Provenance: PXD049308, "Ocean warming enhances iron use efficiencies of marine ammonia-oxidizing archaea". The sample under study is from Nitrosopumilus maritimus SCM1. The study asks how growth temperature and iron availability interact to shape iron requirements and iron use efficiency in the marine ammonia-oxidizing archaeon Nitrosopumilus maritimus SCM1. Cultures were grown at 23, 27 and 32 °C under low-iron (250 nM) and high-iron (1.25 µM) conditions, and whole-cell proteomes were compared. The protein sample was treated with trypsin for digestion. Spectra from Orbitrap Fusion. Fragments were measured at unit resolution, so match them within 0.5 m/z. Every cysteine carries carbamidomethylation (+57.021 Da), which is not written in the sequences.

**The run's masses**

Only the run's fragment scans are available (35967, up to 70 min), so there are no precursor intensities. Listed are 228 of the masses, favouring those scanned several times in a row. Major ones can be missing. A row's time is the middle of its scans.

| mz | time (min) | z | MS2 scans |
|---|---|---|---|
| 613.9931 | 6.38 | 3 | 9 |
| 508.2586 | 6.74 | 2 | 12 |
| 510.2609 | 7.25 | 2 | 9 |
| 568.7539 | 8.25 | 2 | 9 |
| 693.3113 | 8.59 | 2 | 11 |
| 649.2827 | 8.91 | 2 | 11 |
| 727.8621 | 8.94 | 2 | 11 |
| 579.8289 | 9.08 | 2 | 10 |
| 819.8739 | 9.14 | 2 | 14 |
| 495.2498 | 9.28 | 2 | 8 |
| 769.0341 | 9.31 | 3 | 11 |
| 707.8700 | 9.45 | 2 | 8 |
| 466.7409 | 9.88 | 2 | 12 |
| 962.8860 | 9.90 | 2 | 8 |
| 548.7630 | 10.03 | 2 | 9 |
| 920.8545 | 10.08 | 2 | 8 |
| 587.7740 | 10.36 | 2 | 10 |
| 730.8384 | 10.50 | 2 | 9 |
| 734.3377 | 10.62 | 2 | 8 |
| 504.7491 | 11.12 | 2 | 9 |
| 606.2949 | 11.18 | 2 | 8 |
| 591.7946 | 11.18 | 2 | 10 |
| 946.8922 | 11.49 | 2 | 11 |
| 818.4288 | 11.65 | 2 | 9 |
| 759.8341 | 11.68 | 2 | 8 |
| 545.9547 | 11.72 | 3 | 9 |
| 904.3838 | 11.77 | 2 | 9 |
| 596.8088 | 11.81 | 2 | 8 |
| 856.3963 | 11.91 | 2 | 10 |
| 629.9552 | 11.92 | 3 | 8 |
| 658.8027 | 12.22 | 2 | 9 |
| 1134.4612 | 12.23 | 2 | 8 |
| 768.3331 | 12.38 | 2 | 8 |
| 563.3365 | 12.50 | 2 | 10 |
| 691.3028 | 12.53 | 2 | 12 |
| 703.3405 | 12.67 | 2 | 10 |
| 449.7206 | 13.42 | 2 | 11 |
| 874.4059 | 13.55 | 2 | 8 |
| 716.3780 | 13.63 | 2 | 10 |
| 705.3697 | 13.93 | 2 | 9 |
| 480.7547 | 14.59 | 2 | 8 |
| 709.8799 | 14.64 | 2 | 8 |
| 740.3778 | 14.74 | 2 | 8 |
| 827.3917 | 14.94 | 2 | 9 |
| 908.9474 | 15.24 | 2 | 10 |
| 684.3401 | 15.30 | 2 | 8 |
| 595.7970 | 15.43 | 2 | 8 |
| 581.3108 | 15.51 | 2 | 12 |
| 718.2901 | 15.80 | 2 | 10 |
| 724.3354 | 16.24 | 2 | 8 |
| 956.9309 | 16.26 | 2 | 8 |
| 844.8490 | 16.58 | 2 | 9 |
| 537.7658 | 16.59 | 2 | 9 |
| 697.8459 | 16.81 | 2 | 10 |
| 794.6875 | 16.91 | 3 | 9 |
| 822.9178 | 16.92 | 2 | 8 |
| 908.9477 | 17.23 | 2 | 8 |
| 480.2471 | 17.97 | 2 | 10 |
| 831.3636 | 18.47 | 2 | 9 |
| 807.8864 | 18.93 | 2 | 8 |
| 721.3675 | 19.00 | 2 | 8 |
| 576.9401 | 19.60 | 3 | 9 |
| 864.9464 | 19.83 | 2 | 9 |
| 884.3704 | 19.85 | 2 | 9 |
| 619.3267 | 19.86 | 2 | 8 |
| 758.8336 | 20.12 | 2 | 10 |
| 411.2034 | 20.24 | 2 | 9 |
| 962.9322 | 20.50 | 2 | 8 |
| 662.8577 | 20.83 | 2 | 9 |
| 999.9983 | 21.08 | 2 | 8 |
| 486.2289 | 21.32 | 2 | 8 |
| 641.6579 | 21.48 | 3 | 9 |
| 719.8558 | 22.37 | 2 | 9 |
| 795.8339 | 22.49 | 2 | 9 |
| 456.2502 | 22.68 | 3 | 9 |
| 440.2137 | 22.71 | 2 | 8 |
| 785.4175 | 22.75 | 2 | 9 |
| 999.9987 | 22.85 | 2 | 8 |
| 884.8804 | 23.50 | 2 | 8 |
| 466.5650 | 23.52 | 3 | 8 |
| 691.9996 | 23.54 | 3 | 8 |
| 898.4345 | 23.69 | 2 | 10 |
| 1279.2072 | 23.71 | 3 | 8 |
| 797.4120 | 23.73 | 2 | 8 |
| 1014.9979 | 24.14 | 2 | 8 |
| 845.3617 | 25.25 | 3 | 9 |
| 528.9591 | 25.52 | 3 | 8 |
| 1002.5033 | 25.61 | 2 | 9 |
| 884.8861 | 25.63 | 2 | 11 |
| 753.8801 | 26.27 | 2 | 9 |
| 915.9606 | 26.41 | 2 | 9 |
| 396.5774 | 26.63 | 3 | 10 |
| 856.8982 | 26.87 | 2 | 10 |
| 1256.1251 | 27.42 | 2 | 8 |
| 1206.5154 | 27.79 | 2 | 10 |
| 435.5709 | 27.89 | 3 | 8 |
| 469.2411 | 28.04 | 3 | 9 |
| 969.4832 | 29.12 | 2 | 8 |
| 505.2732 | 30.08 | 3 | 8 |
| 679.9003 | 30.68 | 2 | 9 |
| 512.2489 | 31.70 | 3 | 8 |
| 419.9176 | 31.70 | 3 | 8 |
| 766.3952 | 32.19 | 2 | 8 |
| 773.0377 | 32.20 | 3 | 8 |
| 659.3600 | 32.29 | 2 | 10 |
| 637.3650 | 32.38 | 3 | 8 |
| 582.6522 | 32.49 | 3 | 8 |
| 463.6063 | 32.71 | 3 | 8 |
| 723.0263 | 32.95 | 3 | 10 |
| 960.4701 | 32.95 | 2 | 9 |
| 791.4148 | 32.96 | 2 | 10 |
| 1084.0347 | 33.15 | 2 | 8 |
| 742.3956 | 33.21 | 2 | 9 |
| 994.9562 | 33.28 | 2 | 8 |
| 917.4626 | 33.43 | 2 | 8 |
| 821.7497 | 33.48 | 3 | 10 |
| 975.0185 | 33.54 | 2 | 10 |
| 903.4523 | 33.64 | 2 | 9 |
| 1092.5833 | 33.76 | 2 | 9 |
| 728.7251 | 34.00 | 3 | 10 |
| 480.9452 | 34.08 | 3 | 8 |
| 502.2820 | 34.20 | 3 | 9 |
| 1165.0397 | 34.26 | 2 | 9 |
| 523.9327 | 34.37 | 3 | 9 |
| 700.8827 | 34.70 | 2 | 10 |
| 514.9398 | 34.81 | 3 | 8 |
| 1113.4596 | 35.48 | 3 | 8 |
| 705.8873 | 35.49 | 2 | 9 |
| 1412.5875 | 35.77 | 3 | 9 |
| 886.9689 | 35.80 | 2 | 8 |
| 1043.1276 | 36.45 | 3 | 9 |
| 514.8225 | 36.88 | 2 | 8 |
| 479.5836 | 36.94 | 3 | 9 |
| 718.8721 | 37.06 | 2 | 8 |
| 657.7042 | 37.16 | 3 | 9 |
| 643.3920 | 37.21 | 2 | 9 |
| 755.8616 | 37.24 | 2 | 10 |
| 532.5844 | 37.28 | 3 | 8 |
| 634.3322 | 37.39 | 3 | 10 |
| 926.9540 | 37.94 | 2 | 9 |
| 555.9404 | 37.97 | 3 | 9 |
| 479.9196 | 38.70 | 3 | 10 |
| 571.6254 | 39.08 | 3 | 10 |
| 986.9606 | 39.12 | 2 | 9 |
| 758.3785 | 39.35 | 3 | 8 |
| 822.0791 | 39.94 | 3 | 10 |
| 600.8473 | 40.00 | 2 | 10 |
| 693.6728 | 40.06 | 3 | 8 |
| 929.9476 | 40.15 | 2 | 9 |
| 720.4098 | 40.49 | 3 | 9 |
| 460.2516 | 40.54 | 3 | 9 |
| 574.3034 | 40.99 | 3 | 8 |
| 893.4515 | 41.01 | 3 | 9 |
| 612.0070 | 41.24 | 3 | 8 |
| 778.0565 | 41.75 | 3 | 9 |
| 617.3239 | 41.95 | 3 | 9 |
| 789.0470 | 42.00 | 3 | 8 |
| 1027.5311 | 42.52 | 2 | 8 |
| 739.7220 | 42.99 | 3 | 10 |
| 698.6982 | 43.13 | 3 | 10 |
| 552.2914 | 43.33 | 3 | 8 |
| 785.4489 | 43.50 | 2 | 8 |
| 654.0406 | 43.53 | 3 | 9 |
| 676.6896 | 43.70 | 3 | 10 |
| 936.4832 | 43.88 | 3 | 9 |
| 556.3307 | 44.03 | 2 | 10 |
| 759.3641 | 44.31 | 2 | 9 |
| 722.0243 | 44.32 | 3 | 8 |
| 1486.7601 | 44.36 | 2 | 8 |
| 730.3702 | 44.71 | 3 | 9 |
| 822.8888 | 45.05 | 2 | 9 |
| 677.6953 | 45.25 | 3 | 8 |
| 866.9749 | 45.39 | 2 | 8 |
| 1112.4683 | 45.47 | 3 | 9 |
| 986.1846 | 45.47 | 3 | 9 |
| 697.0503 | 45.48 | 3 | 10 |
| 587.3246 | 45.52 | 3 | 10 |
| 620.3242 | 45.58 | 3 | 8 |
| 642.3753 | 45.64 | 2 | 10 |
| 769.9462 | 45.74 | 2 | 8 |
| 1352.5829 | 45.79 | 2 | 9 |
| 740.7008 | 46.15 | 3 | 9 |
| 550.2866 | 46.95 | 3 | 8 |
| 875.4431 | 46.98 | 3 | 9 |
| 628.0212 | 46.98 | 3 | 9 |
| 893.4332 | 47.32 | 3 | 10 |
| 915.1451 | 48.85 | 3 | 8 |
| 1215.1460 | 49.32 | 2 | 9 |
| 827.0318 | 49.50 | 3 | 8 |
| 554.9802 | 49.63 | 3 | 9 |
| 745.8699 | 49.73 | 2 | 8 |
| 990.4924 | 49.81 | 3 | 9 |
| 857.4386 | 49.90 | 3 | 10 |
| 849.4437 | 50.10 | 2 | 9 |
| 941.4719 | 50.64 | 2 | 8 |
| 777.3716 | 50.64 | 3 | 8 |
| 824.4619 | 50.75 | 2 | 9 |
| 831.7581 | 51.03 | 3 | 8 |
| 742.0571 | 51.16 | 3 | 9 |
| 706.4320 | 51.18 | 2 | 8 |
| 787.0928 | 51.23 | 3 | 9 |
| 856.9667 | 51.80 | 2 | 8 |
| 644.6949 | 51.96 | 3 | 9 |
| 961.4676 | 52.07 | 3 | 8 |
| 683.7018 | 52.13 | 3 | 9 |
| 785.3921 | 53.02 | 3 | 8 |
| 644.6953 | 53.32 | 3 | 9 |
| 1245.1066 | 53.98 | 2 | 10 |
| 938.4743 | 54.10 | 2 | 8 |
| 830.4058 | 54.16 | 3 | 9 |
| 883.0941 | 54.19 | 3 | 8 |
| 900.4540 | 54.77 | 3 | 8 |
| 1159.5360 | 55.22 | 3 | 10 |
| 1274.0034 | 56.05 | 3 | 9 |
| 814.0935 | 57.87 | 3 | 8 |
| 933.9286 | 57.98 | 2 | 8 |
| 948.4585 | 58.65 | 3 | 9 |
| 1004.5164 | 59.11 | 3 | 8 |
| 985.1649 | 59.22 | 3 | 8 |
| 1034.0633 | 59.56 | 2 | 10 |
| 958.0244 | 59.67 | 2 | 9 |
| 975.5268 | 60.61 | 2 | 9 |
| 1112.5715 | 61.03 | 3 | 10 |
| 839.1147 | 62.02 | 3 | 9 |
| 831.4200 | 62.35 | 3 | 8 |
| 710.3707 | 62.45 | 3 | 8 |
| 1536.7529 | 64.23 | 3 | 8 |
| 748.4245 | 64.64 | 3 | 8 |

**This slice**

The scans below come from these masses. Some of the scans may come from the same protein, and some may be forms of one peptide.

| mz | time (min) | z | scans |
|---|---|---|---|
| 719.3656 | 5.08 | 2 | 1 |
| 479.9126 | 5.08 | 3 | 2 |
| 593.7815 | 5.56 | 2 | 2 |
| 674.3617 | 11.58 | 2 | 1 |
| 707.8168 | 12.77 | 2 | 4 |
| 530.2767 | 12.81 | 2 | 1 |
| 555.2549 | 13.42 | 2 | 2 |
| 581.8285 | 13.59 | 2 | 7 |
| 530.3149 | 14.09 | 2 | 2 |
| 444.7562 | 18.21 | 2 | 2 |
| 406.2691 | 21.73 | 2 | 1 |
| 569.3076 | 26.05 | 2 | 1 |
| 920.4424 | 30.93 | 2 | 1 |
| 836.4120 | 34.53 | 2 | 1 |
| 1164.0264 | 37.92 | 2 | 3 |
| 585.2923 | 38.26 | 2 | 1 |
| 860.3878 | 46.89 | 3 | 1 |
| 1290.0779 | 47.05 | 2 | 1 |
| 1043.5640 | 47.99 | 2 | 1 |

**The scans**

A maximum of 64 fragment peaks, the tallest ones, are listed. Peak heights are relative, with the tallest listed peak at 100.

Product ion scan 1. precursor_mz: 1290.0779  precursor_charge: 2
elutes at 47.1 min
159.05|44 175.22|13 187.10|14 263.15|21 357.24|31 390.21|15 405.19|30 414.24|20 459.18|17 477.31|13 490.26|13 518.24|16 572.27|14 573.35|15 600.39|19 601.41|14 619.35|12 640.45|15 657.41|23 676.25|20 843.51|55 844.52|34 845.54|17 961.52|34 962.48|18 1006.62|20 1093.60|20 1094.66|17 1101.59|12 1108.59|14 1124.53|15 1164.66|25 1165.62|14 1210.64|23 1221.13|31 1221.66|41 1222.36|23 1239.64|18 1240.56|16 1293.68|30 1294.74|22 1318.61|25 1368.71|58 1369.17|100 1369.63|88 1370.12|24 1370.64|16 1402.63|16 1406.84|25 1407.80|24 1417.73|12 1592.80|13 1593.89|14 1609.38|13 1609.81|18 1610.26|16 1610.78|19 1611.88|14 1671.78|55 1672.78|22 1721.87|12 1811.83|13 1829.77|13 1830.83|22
Assigned peaks:
y(3) 390.21
y(5) 600.39
y(6) 657.41
y(9) 1124.53
y(10) 1239.64
y(11) 1402.63
y(14) 1671.78
y(16) 1829.77
b(3) 405.19
b(4) 518.24
b(5) 619.35
y(6)-NH3 640.45
y(16)-H2O 1811.83
a(4) 490.26
W immonium 159.05
y(10) 13C 1240.56
y(14) 13C 1672.78
Call: FAWITMGTPTAYDCCFGPINEK
Probability: 0.99
Source protein: Alanine--tRNA ligase (alaS, A9A565)

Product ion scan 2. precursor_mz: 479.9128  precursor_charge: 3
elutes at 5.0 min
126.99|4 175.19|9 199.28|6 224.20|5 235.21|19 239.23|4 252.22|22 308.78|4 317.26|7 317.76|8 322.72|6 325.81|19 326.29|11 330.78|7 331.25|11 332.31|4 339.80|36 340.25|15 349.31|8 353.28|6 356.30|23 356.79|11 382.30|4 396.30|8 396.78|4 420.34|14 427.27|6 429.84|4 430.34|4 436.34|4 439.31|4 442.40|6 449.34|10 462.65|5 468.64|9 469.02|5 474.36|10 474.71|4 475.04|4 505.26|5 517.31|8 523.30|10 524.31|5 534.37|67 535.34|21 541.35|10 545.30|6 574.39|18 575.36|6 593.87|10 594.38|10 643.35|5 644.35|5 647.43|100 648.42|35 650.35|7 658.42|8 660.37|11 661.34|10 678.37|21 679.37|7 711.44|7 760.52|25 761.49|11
Assigned peaks:
y(1) 175.19
y(3) 349.31
y(4) 420.34
y(5) 534.37
y(6) 647.43
y(7) 760.52
y(8)++ 449.34
y(11)++ 593.87
b(2) 252.22
b(3) 353.28
b(5) 541.35
b(6) 678.37
b(6)++ 339.80
b(7)++ 396.30
y(5)-NH3 517.31
b(2)-NH3 235.21
b(5)-H2O 523.30
b(6)-H2O 660.37
a(2) 224.20
precursor-H2O+++ 474.36
y(5) 13C 535.34
y(6) 13C 648.42
b(6) 13C 679.37
y(7) 13C 761.49
Call: NHTSTHIINASSR
Probability: 0.99
Source protein: Alanine--tRNA ligase (alaS, A9A565)

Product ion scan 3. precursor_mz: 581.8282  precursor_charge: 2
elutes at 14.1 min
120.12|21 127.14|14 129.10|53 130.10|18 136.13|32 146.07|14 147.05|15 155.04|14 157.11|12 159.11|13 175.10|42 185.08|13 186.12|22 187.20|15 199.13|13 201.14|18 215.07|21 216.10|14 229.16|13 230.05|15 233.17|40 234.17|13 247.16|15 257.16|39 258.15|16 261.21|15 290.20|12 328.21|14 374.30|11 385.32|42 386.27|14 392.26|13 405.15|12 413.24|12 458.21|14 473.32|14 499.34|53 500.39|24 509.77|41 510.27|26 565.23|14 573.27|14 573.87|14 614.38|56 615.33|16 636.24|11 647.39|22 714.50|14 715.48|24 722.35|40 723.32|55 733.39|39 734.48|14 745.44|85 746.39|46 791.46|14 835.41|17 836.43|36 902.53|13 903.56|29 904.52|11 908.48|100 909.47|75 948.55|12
Assigned peaks:
y(1) 147.05
y(2) 261.21
y(3) 374.30
y(7) 835.41
b(3) 328.21
b(8) 902.53
y(1)-H2O 129.10
y(4)-H2O 413.24
a(2) 199.13
F immonium 120.12
Call: LLTEQFGINK
Probability: 0.75
Source protein: Alanine--tRNA ligase (alaS, A9A565), if the peptide is right

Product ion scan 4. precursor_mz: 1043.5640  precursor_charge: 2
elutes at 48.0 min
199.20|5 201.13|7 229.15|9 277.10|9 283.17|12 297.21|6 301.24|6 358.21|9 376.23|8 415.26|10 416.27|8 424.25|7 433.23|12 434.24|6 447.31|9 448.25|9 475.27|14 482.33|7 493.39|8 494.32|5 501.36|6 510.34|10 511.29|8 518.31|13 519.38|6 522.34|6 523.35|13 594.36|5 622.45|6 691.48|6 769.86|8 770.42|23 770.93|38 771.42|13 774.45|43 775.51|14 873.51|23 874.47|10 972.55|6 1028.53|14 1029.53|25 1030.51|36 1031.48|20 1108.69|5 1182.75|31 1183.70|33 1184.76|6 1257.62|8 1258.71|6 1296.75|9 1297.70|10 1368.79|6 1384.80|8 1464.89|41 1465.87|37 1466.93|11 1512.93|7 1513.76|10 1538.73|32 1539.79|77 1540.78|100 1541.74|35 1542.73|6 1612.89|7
Assigned peaks:
y(3) 448.25
y(6) 774.45
y(7) 873.51
y(8) 972.55
y(10) 1182.75
y(11) 1296.75
y(13) 1464.89
b(2) 199.20
b(4) 475.27
b(5) 622.45
a(4) 447.31
a(5) 594.36
a(6) 691.48
y(6) 13C 775.51
y(7) 13C 874.47
y(13) 13C 1465.87
Call: VVFEFPANPLVVPQTCLR
Probability: 0.90
Source protein: Alanine--tRNA ligase (alaS, A9A565)

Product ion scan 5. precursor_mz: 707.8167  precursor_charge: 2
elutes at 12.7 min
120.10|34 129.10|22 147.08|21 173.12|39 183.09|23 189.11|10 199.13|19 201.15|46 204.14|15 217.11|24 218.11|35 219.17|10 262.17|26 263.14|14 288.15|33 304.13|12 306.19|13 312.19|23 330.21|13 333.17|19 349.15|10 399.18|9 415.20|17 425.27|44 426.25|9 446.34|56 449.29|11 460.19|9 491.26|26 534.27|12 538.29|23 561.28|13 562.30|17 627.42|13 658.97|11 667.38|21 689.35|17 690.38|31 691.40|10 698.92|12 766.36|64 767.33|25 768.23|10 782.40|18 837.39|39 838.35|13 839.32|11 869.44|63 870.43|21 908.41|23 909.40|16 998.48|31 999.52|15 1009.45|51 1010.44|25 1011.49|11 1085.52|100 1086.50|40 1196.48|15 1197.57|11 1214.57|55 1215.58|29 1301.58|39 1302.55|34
Assigned peaks:
y(1) 147.08
y(2) 262.17
y(3) 425.27
y(4) 538.29
y(5) 667.38
y(6) 782.40
y(7) 869.44
y(8) 998.48
y(9) 1085.52
y(10) 1214.57
y(11) 1301.58
b(2) 201.15
b(3) 330.21
y(1)-H2O 129.10
b(2)-H2O 183.09
b(3)-H2O 312.19
b(4)-H2O 399.18
a(2) 173.12
precursor-H2O++ 698.92
y(3) 13C 426.25
y(7) 13C 870.43
y(8) 13C 999.52
y(9) 13C 1086.50
y(10) 13C 1215.58
y(11) 13C 1302.55
Call: LSESESDELYDK
Probability: 0.99
Source protein: Histidine triad (HIT) protein (Nmar_1025, A9A3I9)

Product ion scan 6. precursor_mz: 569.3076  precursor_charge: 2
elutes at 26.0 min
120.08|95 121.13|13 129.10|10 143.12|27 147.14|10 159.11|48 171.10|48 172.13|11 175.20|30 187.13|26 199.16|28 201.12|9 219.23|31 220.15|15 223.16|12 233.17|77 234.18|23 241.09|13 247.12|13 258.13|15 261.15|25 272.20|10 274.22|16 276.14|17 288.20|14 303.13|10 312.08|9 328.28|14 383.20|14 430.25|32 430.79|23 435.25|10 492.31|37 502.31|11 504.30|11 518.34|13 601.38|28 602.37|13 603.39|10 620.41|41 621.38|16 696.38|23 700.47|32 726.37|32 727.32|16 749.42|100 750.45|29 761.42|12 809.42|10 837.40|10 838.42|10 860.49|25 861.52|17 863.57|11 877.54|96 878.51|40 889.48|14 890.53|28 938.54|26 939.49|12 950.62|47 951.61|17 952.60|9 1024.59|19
Assigned peaks:
y(1) 175.20
y(2) 288.20
y(3) 435.25
y(4) 492.31
y(5) 620.41
y(6) 749.42
y(7) 877.54
y(8) 1024.59
b(2) 261.15
b(4) 518.34
y(7)-NH3 860.49
a(2) 233.17
F immonium 120.08
y(5) 13C 621.38
y(6) 13C 750.45
y(7)-NH3 13C 861.52
y(7) 13C 878.51
Call: LFQEQGFIR
Probability: 0.99
Source protein: Alanine--tRNA ligase (alaS, A9A565)

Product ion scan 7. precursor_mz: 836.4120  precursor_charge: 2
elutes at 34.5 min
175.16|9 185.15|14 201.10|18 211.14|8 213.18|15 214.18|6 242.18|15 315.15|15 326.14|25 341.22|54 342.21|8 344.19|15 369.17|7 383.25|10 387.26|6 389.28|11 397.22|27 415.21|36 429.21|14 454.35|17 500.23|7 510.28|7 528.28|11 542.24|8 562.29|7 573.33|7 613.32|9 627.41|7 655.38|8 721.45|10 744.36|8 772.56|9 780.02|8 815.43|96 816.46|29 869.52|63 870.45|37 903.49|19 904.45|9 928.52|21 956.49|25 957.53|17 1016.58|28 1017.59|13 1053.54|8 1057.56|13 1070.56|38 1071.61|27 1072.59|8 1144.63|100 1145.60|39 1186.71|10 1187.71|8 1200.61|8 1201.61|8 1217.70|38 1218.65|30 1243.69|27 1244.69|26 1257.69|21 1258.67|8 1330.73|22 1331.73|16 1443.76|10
Assigned peaks:
y(7) 815.43
y(8) 928.52
y(9) 1057.56
y(10) 1144.63
y(11) 1257.69
y(13) 1443.76
b(3) 344.19
b(4) 415.21
b(5) 528.28
b(7) 744.36
y(5)-H2O 613.32
b(2)-H2O 211.14
b(3)-H2O 326.14
b(5)-H2O 510.28
a(2) 201.10
a(4) 387.26
a(5) 500.23
y(3) or b(4)-H2O 397.22
y(7) 13C 816.46
y(10) 13C 1145.60
y(11) 13C 1258.67
Call: EVDAISEIPSSFYSK
Probability: 0.99
Source protein: Alanine--tRNA ligase (alaS, A9A565)

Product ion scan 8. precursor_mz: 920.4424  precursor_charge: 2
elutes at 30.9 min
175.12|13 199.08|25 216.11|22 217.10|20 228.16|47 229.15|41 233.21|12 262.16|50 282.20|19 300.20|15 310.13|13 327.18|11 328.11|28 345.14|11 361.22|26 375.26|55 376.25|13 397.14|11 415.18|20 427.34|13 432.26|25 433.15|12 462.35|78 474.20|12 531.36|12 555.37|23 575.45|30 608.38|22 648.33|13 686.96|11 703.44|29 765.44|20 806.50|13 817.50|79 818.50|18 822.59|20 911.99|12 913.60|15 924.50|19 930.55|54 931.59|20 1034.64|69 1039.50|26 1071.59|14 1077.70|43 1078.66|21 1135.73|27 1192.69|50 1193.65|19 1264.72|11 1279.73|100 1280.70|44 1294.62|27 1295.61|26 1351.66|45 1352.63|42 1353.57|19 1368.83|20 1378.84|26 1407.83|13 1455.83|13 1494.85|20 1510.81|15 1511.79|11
Assigned peaks:
y(1) 175.12
y(2) 262.16
y(3) 361.22
y(4) 462.35
y(5) 575.45
y(6) 703.44
y(7) 817.50
y(8) 930.55
y(9) 1077.70
y(10) 1192.69
y(11) 1279.73
y(12) 1407.83
y(13) 1494.85
b(2) 217.10
b(6) 648.33
y(8)-NH3 913.60
b(2)-H2O 199.08
b(3)-H2O 328.11
b(4)-H2O 415.18
y(7) 13C 818.50
y(8) 13C 931.59
y(9) 13C 1078.66
y(10) 13C 1193.65
y(11) 13C 1280.70
Call: ESESQSDFLNQITVSR
Probability: 0.99
Source protein: RecA/RadA recombinase-like protein (Nmar_0087, A9A126)

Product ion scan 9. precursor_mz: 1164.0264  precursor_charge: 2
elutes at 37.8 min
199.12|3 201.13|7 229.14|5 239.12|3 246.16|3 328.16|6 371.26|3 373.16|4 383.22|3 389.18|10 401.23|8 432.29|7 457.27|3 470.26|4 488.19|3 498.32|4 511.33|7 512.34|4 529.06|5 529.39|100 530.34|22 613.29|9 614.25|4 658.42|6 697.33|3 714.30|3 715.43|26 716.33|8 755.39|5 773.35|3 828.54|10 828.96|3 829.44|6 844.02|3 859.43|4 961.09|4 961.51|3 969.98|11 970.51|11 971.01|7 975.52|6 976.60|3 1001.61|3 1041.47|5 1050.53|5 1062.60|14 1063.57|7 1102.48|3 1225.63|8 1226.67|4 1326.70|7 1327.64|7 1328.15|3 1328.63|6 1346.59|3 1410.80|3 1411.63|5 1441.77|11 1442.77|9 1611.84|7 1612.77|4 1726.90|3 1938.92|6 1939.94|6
Assigned peaks:
y(4) 432.29
y(5) 529.39
y(6) 658.42
y(7) 715.43
y(8) 828.54
y(9) 975.52
y(10) 1062.60
y(11) 1225.63
y(11)++ 613.29
y(12) 1326.70
y(13) 1441.77
y(15) 1611.84
y(16) 1726.90
y(18) 1938.92
y(18)++ 969.98
b(2) 229.14
b(3) 389.18
b(6) 716.33
b(7) 773.35
b(10) 1102.48
b(14) 1612.77
y(5)-H2O 511.33
y(7)-H2O 697.33
b(3)-H2O 371.26
b(7)-H2O 755.39
a(2) 201.13
y(5) 13C 530.34
y(9) 13C 976.60
y(10) 13C 1063.57
y(11) 13C 1226.67
y(12) 13C 1327.64
y(13) 13C 1442.77
y(18) 13C 1939.94
Call: DLCPDDGLDTYSFIGEPPTSK
Probability: 0.99
Source protein: Alanine--tRNA ligase (alaS, A9A565)

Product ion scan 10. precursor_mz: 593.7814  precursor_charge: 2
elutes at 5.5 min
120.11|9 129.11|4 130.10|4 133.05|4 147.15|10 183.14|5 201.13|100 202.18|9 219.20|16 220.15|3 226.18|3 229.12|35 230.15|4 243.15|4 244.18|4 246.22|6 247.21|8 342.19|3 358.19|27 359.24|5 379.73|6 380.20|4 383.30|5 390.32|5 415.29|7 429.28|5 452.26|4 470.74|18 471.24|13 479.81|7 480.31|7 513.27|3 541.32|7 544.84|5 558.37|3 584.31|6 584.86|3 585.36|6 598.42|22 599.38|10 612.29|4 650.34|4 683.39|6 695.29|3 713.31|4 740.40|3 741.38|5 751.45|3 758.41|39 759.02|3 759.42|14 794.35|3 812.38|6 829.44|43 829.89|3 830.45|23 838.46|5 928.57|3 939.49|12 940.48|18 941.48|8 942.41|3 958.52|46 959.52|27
Assigned peaks:
y(1) 147.15
y(2) 246.22
y(3) 383.30
y(5) 541.32
y(6) 598.42
y(7) 758.41
y(7)++ 379.73
y(8) 829.44
y(8)++ 415.29
y(9) 958.52
y(9)++ 479.81
b(2) 229.12
b(3) 358.19
b(4) 429.28
y(1)-H2O 129.11
y(7)-H2O 740.40
y(7)-NH3 741.38
y(8)-NH3 812.38
y(9)-H2O 940.48
y(9)-H2O++ 470.74
a(2) 201.13
b(3) 13C 359.24
y(6) 13C 599.38
y(9) 13C 959.52
Call: DIEACGGTHVK
Probability: 0.99
Source protein: Alanine--tRNA ligase (alaS, A9A565)

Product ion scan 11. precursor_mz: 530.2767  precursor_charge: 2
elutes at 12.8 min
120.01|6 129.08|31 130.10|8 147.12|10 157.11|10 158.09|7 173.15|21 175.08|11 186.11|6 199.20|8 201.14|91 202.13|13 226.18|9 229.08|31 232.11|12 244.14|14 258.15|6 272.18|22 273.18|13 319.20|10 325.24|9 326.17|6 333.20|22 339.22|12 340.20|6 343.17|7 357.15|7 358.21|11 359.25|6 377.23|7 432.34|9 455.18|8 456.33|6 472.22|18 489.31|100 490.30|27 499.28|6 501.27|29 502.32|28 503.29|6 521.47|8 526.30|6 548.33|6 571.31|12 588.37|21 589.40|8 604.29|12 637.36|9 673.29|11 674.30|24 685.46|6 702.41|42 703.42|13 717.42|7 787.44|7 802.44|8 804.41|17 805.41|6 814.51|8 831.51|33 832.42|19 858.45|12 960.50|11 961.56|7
Assigned peaks:
y(1) 175.08
y(2) 232.11
y(3) 333.20
y(4) 432.34
y(5) 489.31
y(6) 588.37
y(7) 702.41
y(8) 831.51
b(2) 229.08
b(3) 358.21
b(4) 472.22
b(5) 571.31
y(1)-H2O 157.11
y(7)-NH3 685.46
b(4)-NH3 455.18
a(2) 201.14
precursor-H2O++ 521.47
y(5) 13C 490.30
y(6) 13C 589.40
y(7) 13C 703.42
y(8) 13C 832.42
Call: DLENVGVTGR
Probability: 0.99
Source protein: Alanine--tRNA ligase (alaS, A9A565)

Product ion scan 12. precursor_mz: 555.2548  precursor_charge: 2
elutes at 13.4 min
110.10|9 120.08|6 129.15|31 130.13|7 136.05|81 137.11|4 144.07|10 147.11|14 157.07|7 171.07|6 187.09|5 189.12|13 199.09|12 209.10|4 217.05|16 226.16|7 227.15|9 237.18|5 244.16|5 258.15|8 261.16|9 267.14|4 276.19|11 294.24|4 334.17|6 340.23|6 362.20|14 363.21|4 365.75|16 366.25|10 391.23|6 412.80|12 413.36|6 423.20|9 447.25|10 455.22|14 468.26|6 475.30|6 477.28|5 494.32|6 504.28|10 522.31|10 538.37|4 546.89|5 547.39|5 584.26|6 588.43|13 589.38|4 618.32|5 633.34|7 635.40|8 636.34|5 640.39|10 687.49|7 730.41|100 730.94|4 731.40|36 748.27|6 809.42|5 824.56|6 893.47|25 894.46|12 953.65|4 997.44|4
Assigned peaks:
y(1) 147.11
y(2) 276.19
y(3) 391.23
y(4) 504.28
y(5) 633.34
y(6) 730.41
y(6)++ 365.75
y(7) 893.47
y(7)++ 447.25
b(2) 217.05
b(4) 477.28
y(1)-H2O 129.15
y(2)-H2O 258.15
b(2)-H2O 199.09
b(3)-H2O 362.20
a(2) 189.12
Y immonium 136.05
b(3)-H2O 13C 363.21
y(7) 13C 894.46
Call: DTYPELDEK
Probability: 0.99
Source protein: Alanine--tRNA ligase (alaS, A9A565)

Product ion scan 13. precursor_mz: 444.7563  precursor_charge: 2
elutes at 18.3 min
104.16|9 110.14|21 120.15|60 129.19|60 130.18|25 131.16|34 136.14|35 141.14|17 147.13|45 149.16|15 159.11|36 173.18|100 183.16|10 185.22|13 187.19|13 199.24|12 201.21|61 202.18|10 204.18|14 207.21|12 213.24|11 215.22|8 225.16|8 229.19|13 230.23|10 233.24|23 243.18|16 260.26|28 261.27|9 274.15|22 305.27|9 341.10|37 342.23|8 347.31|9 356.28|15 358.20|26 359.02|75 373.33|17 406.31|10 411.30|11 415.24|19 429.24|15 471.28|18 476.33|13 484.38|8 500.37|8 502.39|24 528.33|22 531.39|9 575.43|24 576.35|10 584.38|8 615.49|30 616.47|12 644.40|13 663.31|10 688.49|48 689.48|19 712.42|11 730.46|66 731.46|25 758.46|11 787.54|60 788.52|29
Assigned peaks:
y(1) 147.13
y(2) 260.26
y(3) 373.33
y(4) 502.39
y(5) 615.49
y(6) 730.46
y(7) 787.54
b(2) 159.11
b(3) 274.15
y(1)-H2O 129.19
y(3)-NH3 356.28
y(4)-H2O 484.38
y(6)-H2O 712.42
b(2)-H2O 141.14
a(2) 131.16
y(5) 13C 616.47
y(6) 13C 731.46
y(7) 13C 788.52
Call: TGDIELIK
Probability: 0.99
Source protein: Alanine--tRNA ligase (alaS, A9A565)

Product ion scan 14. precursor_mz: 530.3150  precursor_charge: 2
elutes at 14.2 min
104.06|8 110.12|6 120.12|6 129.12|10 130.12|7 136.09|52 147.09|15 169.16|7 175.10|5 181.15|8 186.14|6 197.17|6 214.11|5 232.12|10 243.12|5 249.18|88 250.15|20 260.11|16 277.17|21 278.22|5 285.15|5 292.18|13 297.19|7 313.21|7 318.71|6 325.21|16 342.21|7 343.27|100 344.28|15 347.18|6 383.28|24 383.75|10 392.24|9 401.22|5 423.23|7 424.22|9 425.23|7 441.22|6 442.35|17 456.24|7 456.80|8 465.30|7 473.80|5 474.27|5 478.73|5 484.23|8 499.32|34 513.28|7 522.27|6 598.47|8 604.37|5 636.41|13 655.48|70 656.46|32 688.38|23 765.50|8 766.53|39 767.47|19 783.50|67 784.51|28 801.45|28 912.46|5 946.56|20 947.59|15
Assigned peaks:
y(1) 147.09
y(3) 343.27
y(4) 442.35
y(6) 598.47
y(7) 655.48
y(8) 783.50
y(8)++ 392.24
y(9) 946.56
y(9)++ 473.80
b(2) 277.17
y(1)-H2O 129.12
y(3)-H2O 325.21
y(4)-H2O 424.22
y(8)-H2O 765.50
a(2) 249.18
Y immonium 136.09
y(7) 13C 656.46
y(8) 13C 784.51
y(9) 13C 947.59
Call: IYQGGVVPVK
Probability: 0.99
Source protein: Alanine--tRNA ligase (alaS, A9A565)

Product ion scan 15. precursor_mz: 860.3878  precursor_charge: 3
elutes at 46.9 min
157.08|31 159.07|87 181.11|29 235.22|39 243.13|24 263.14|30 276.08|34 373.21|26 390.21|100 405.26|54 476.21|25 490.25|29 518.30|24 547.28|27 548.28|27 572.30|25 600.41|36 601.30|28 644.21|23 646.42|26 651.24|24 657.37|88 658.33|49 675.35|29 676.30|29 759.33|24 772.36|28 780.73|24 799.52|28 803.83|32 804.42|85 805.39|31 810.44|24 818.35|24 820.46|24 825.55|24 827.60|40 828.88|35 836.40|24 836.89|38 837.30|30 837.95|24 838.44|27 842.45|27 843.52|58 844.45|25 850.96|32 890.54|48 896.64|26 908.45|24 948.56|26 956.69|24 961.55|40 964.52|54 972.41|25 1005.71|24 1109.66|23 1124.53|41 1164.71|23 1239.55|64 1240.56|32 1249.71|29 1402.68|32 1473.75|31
The same neutral mass as scan 1, at another charge and at about the same time. Shared peaks include scan 1's b(3), b(4), y(3), y(5), y(6), y(9), y(10) and y(11).
Assigned peaks:
y(2) 276.08
y(3) 390.21
y(5) 600.41
y(6) 657.37
y(7) 804.42
y(8) 964.52
y(9) 1124.53
y(10) 1239.55
y(11) 1402.68
y(12) 1473.75
y(14)++ 836.40
b(3) 405.26
b(4) 518.30
b(8) 908.45
y(3)-NH3 373.21
b(14)-H2O++ 799.52
y(17)-NH3++ or y(17)-H2O++ 972.41
W immonium 159.07
y(6) 13C 658.33
y(7) 13C 805.39
y(10) 13C 1240.56
Call: FAWITMGTPTAYDCCFGPINEK
Probability: 0.99
Source protein: Alanine--tRNA ligase (alaS, A9A565)

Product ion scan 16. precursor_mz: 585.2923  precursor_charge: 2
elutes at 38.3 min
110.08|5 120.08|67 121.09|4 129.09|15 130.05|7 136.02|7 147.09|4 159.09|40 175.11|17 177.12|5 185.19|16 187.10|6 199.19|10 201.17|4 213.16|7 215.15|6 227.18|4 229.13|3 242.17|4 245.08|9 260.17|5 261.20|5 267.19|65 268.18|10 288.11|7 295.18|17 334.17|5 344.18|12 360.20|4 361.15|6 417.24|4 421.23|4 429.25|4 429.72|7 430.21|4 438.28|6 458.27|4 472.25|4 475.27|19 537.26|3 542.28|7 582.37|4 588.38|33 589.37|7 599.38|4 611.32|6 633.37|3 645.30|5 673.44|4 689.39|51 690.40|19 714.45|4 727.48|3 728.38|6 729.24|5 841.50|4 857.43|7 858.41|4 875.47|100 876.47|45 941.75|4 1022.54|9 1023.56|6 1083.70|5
Assigned peaks:
y(1) 175.11
y(3) 361.15
y(4) 475.27
y(5) 588.38
y(6) 689.39
y(7) 875.47
y(7)++ 438.28
y(8) 1022.54
b(2) 295.18
b(4) 582.37
y(3)-NH3 344.18
y(4)-NH3 458.27
y(7)-H2O 857.43
a(2) 267.19
W immonium 159.09
y(5) 13C 589.37
y(6) 13C 690.40
y(7) 13C 876.47
y(8) 13C 1023.56
Call: FFWTLNADR
Probability: 0.99
Source protein: Alanine--tRNA ligase (alaS, A9A565)

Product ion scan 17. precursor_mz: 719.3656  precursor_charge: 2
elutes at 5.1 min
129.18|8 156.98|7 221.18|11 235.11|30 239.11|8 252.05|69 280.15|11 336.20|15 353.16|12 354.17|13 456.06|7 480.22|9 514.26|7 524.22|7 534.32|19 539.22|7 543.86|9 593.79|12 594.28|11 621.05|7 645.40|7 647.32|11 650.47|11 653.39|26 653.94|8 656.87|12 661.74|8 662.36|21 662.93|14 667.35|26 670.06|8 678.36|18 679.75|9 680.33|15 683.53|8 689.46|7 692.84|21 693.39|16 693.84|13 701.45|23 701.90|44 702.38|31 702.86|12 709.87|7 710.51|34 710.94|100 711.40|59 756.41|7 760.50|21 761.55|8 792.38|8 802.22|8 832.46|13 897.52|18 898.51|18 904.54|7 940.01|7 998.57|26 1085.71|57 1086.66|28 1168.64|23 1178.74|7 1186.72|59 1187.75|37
The same neutral mass as scan 2, in a different charge state and at about the same time. Recurring here: that scan's b(2), b(3), b(6), y(5), y(6), y(7) and y(11)++.
Assigned peaks:
y(5) 534.32
y(6) 647.32
y(7) 760.50
y(8) 897.52
y(9) 998.57
y(10) 1085.71
y(11) 1186.72
y(11)++ 593.79
y(12)++ 662.36
b(2) 252.05
b(3) 353.16
b(6) 678.36
b(8) 904.54
y(11)-H2O 1168.64
b(2)-NH3 235.11
b(3)-NH3 336.20
b(5)-NH3 524.22
precursor-H2O++ 710.51
y(7) 13C 761.55
y(10) 13C 1086.66
y(11) 13C 1187.75
Call: NHTSTHIINASSR
Probability: 0.99
Source protein: Alanine--tRNA ligase (alaS, A9A565)

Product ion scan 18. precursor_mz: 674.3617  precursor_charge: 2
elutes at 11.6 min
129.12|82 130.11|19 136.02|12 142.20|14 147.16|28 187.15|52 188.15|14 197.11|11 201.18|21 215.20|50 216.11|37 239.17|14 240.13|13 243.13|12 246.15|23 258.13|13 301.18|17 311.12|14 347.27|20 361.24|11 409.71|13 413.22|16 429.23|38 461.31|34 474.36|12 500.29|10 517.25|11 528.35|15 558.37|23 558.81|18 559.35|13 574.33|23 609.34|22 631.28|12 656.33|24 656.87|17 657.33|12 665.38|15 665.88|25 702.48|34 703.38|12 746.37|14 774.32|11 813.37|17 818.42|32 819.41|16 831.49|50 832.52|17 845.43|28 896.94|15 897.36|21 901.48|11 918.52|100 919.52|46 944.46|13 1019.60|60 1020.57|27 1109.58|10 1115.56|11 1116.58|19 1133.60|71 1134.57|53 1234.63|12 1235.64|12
Assigned peaks:
y(1) 147.16
y(3) 347.27
y(4) 461.31
y(5) 574.33
y(6) 702.48
y(7) 831.49
y(8) 918.52
y(9) 1019.60
y(10) 1133.60
y(11) 1234.63
b(2) 215.20
b(5) 517.25
b(7) 774.32
y(1)-H2O 129.12
y(8)-NH3 901.48
y(10)-H2O 1115.56
y(10)-NH3 1116.58
b(2)-H2O 197.11
b(3)-H2O 311.12
b(4)-NH3 413.22
b(5)-NH3 500.29
a(2) 187.15
a(3) 301.18
a(7) 746.37
precursor-H2O++ 665.38
y(6) 13C 703.38
y(7) 13C 832.52
y(8) 13C 919.52
y(9) 13C 1020.57
y(10) 13C 1134.57
Call: LTNTSEQINSIK
Probability: 0.99
Source protein: RecA/RadA recombinase-like protein (Nmar_0087, A9A126)

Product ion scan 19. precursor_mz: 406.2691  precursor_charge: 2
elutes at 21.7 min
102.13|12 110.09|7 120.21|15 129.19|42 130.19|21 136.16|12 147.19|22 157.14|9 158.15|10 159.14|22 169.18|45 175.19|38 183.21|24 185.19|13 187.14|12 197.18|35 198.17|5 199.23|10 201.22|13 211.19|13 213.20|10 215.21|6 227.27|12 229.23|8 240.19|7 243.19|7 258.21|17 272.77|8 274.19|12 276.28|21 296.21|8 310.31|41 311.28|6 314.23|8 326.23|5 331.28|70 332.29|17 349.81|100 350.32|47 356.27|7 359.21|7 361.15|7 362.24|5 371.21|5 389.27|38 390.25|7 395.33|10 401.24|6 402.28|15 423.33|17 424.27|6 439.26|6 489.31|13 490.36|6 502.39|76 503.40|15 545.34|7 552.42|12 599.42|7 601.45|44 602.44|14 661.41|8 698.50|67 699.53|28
Assigned peaks:
y(1) 147.19
y(2) 276.28
y(3) 389.27
y(4) 502.39
y(5) 601.45
y(6) 698.50
y(6)++ 349.81
b(2) 211.19
b(3) 310.31
b(4) 423.33
y(1)-H2O 129.19
y(2)-H2O 258.21
y(3)-H2O 371.21
a(2) 183.21
a(4) 395.33
y(3) 13C 390.25
b(4) 13C 424.27
y(4) 13C 503.40
y(5) 13C 602.44
y(6) 13C 699.53
Call: IPVLLEK
Probability: 0.99
Source protein: Alanine--tRNA ligase (alaS, A9A565)

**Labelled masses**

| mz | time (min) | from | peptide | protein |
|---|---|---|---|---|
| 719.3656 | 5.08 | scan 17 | NHTSTHIINASSR | alaS |
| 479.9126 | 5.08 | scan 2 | NHTSTHIINASSR | alaS |
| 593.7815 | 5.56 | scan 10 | DIEACGGTHVK | alaS |
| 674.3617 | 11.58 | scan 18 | LTNTSEQINSIK | RecA/RadA recombinase-like protein (A9A126) |
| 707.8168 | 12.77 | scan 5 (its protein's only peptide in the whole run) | LSESESDELYDK | Histidine triad (HIT) protein (A9A3I9) (rests on one peptide) |
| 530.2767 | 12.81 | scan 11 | DLENVGVTGR | alaS |
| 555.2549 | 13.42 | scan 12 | DTYPELDEK | alaS |
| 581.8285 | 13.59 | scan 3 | LLTEQFGINK (uncertain) | alaS, if the peptide is right |
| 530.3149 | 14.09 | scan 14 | IYQGGVVPVK | alaS |
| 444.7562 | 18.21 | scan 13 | TGDIELIK | alaS |
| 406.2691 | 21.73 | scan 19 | IPVLLEK | alaS |
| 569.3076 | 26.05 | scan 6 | LFQEQGFIR | alaS |
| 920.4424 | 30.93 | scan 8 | ESESQSDFLNQITVSR | RecA/RadA recombinase-like protein (A9A126) |
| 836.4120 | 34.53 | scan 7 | EVDAISEIPSSFYSK | alaS |
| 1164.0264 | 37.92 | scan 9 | DLCPDDGLDTYSFIGEPPTSK | alaS |
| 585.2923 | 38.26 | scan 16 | FFWTLNADR | alaS |
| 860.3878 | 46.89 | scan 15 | FAWITMGTPTAYDCCFGPINEK | alaS |
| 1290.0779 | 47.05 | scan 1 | FAWITMGTPTAYDCCFGPINEK | alaS |
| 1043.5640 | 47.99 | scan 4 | VVFEFPANPLVVPQTCLR | alaS |

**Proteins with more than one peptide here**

- Scans 1, 2, 4, 6, 7, 9, 10, 11, 12, 13, 14, 15, 16, 17 and 19: 13 peptides of Alanine--tRNA ligase (alaS, A9A565). These scans cover residues 22-30, 39-68, 122-139, 142-151, 252-273, 394-402, 458-472, 586-598, 667-676, 687-697, 699-706 and 767-773 of its 889 residues. Scan 3 may belong here too.
- Scans 8 and 18: 2 peptides of RecA/RadA recombinase-like protein (Nmar_0087, A9A126). These scans cover residues 71-98 of its 217 residues.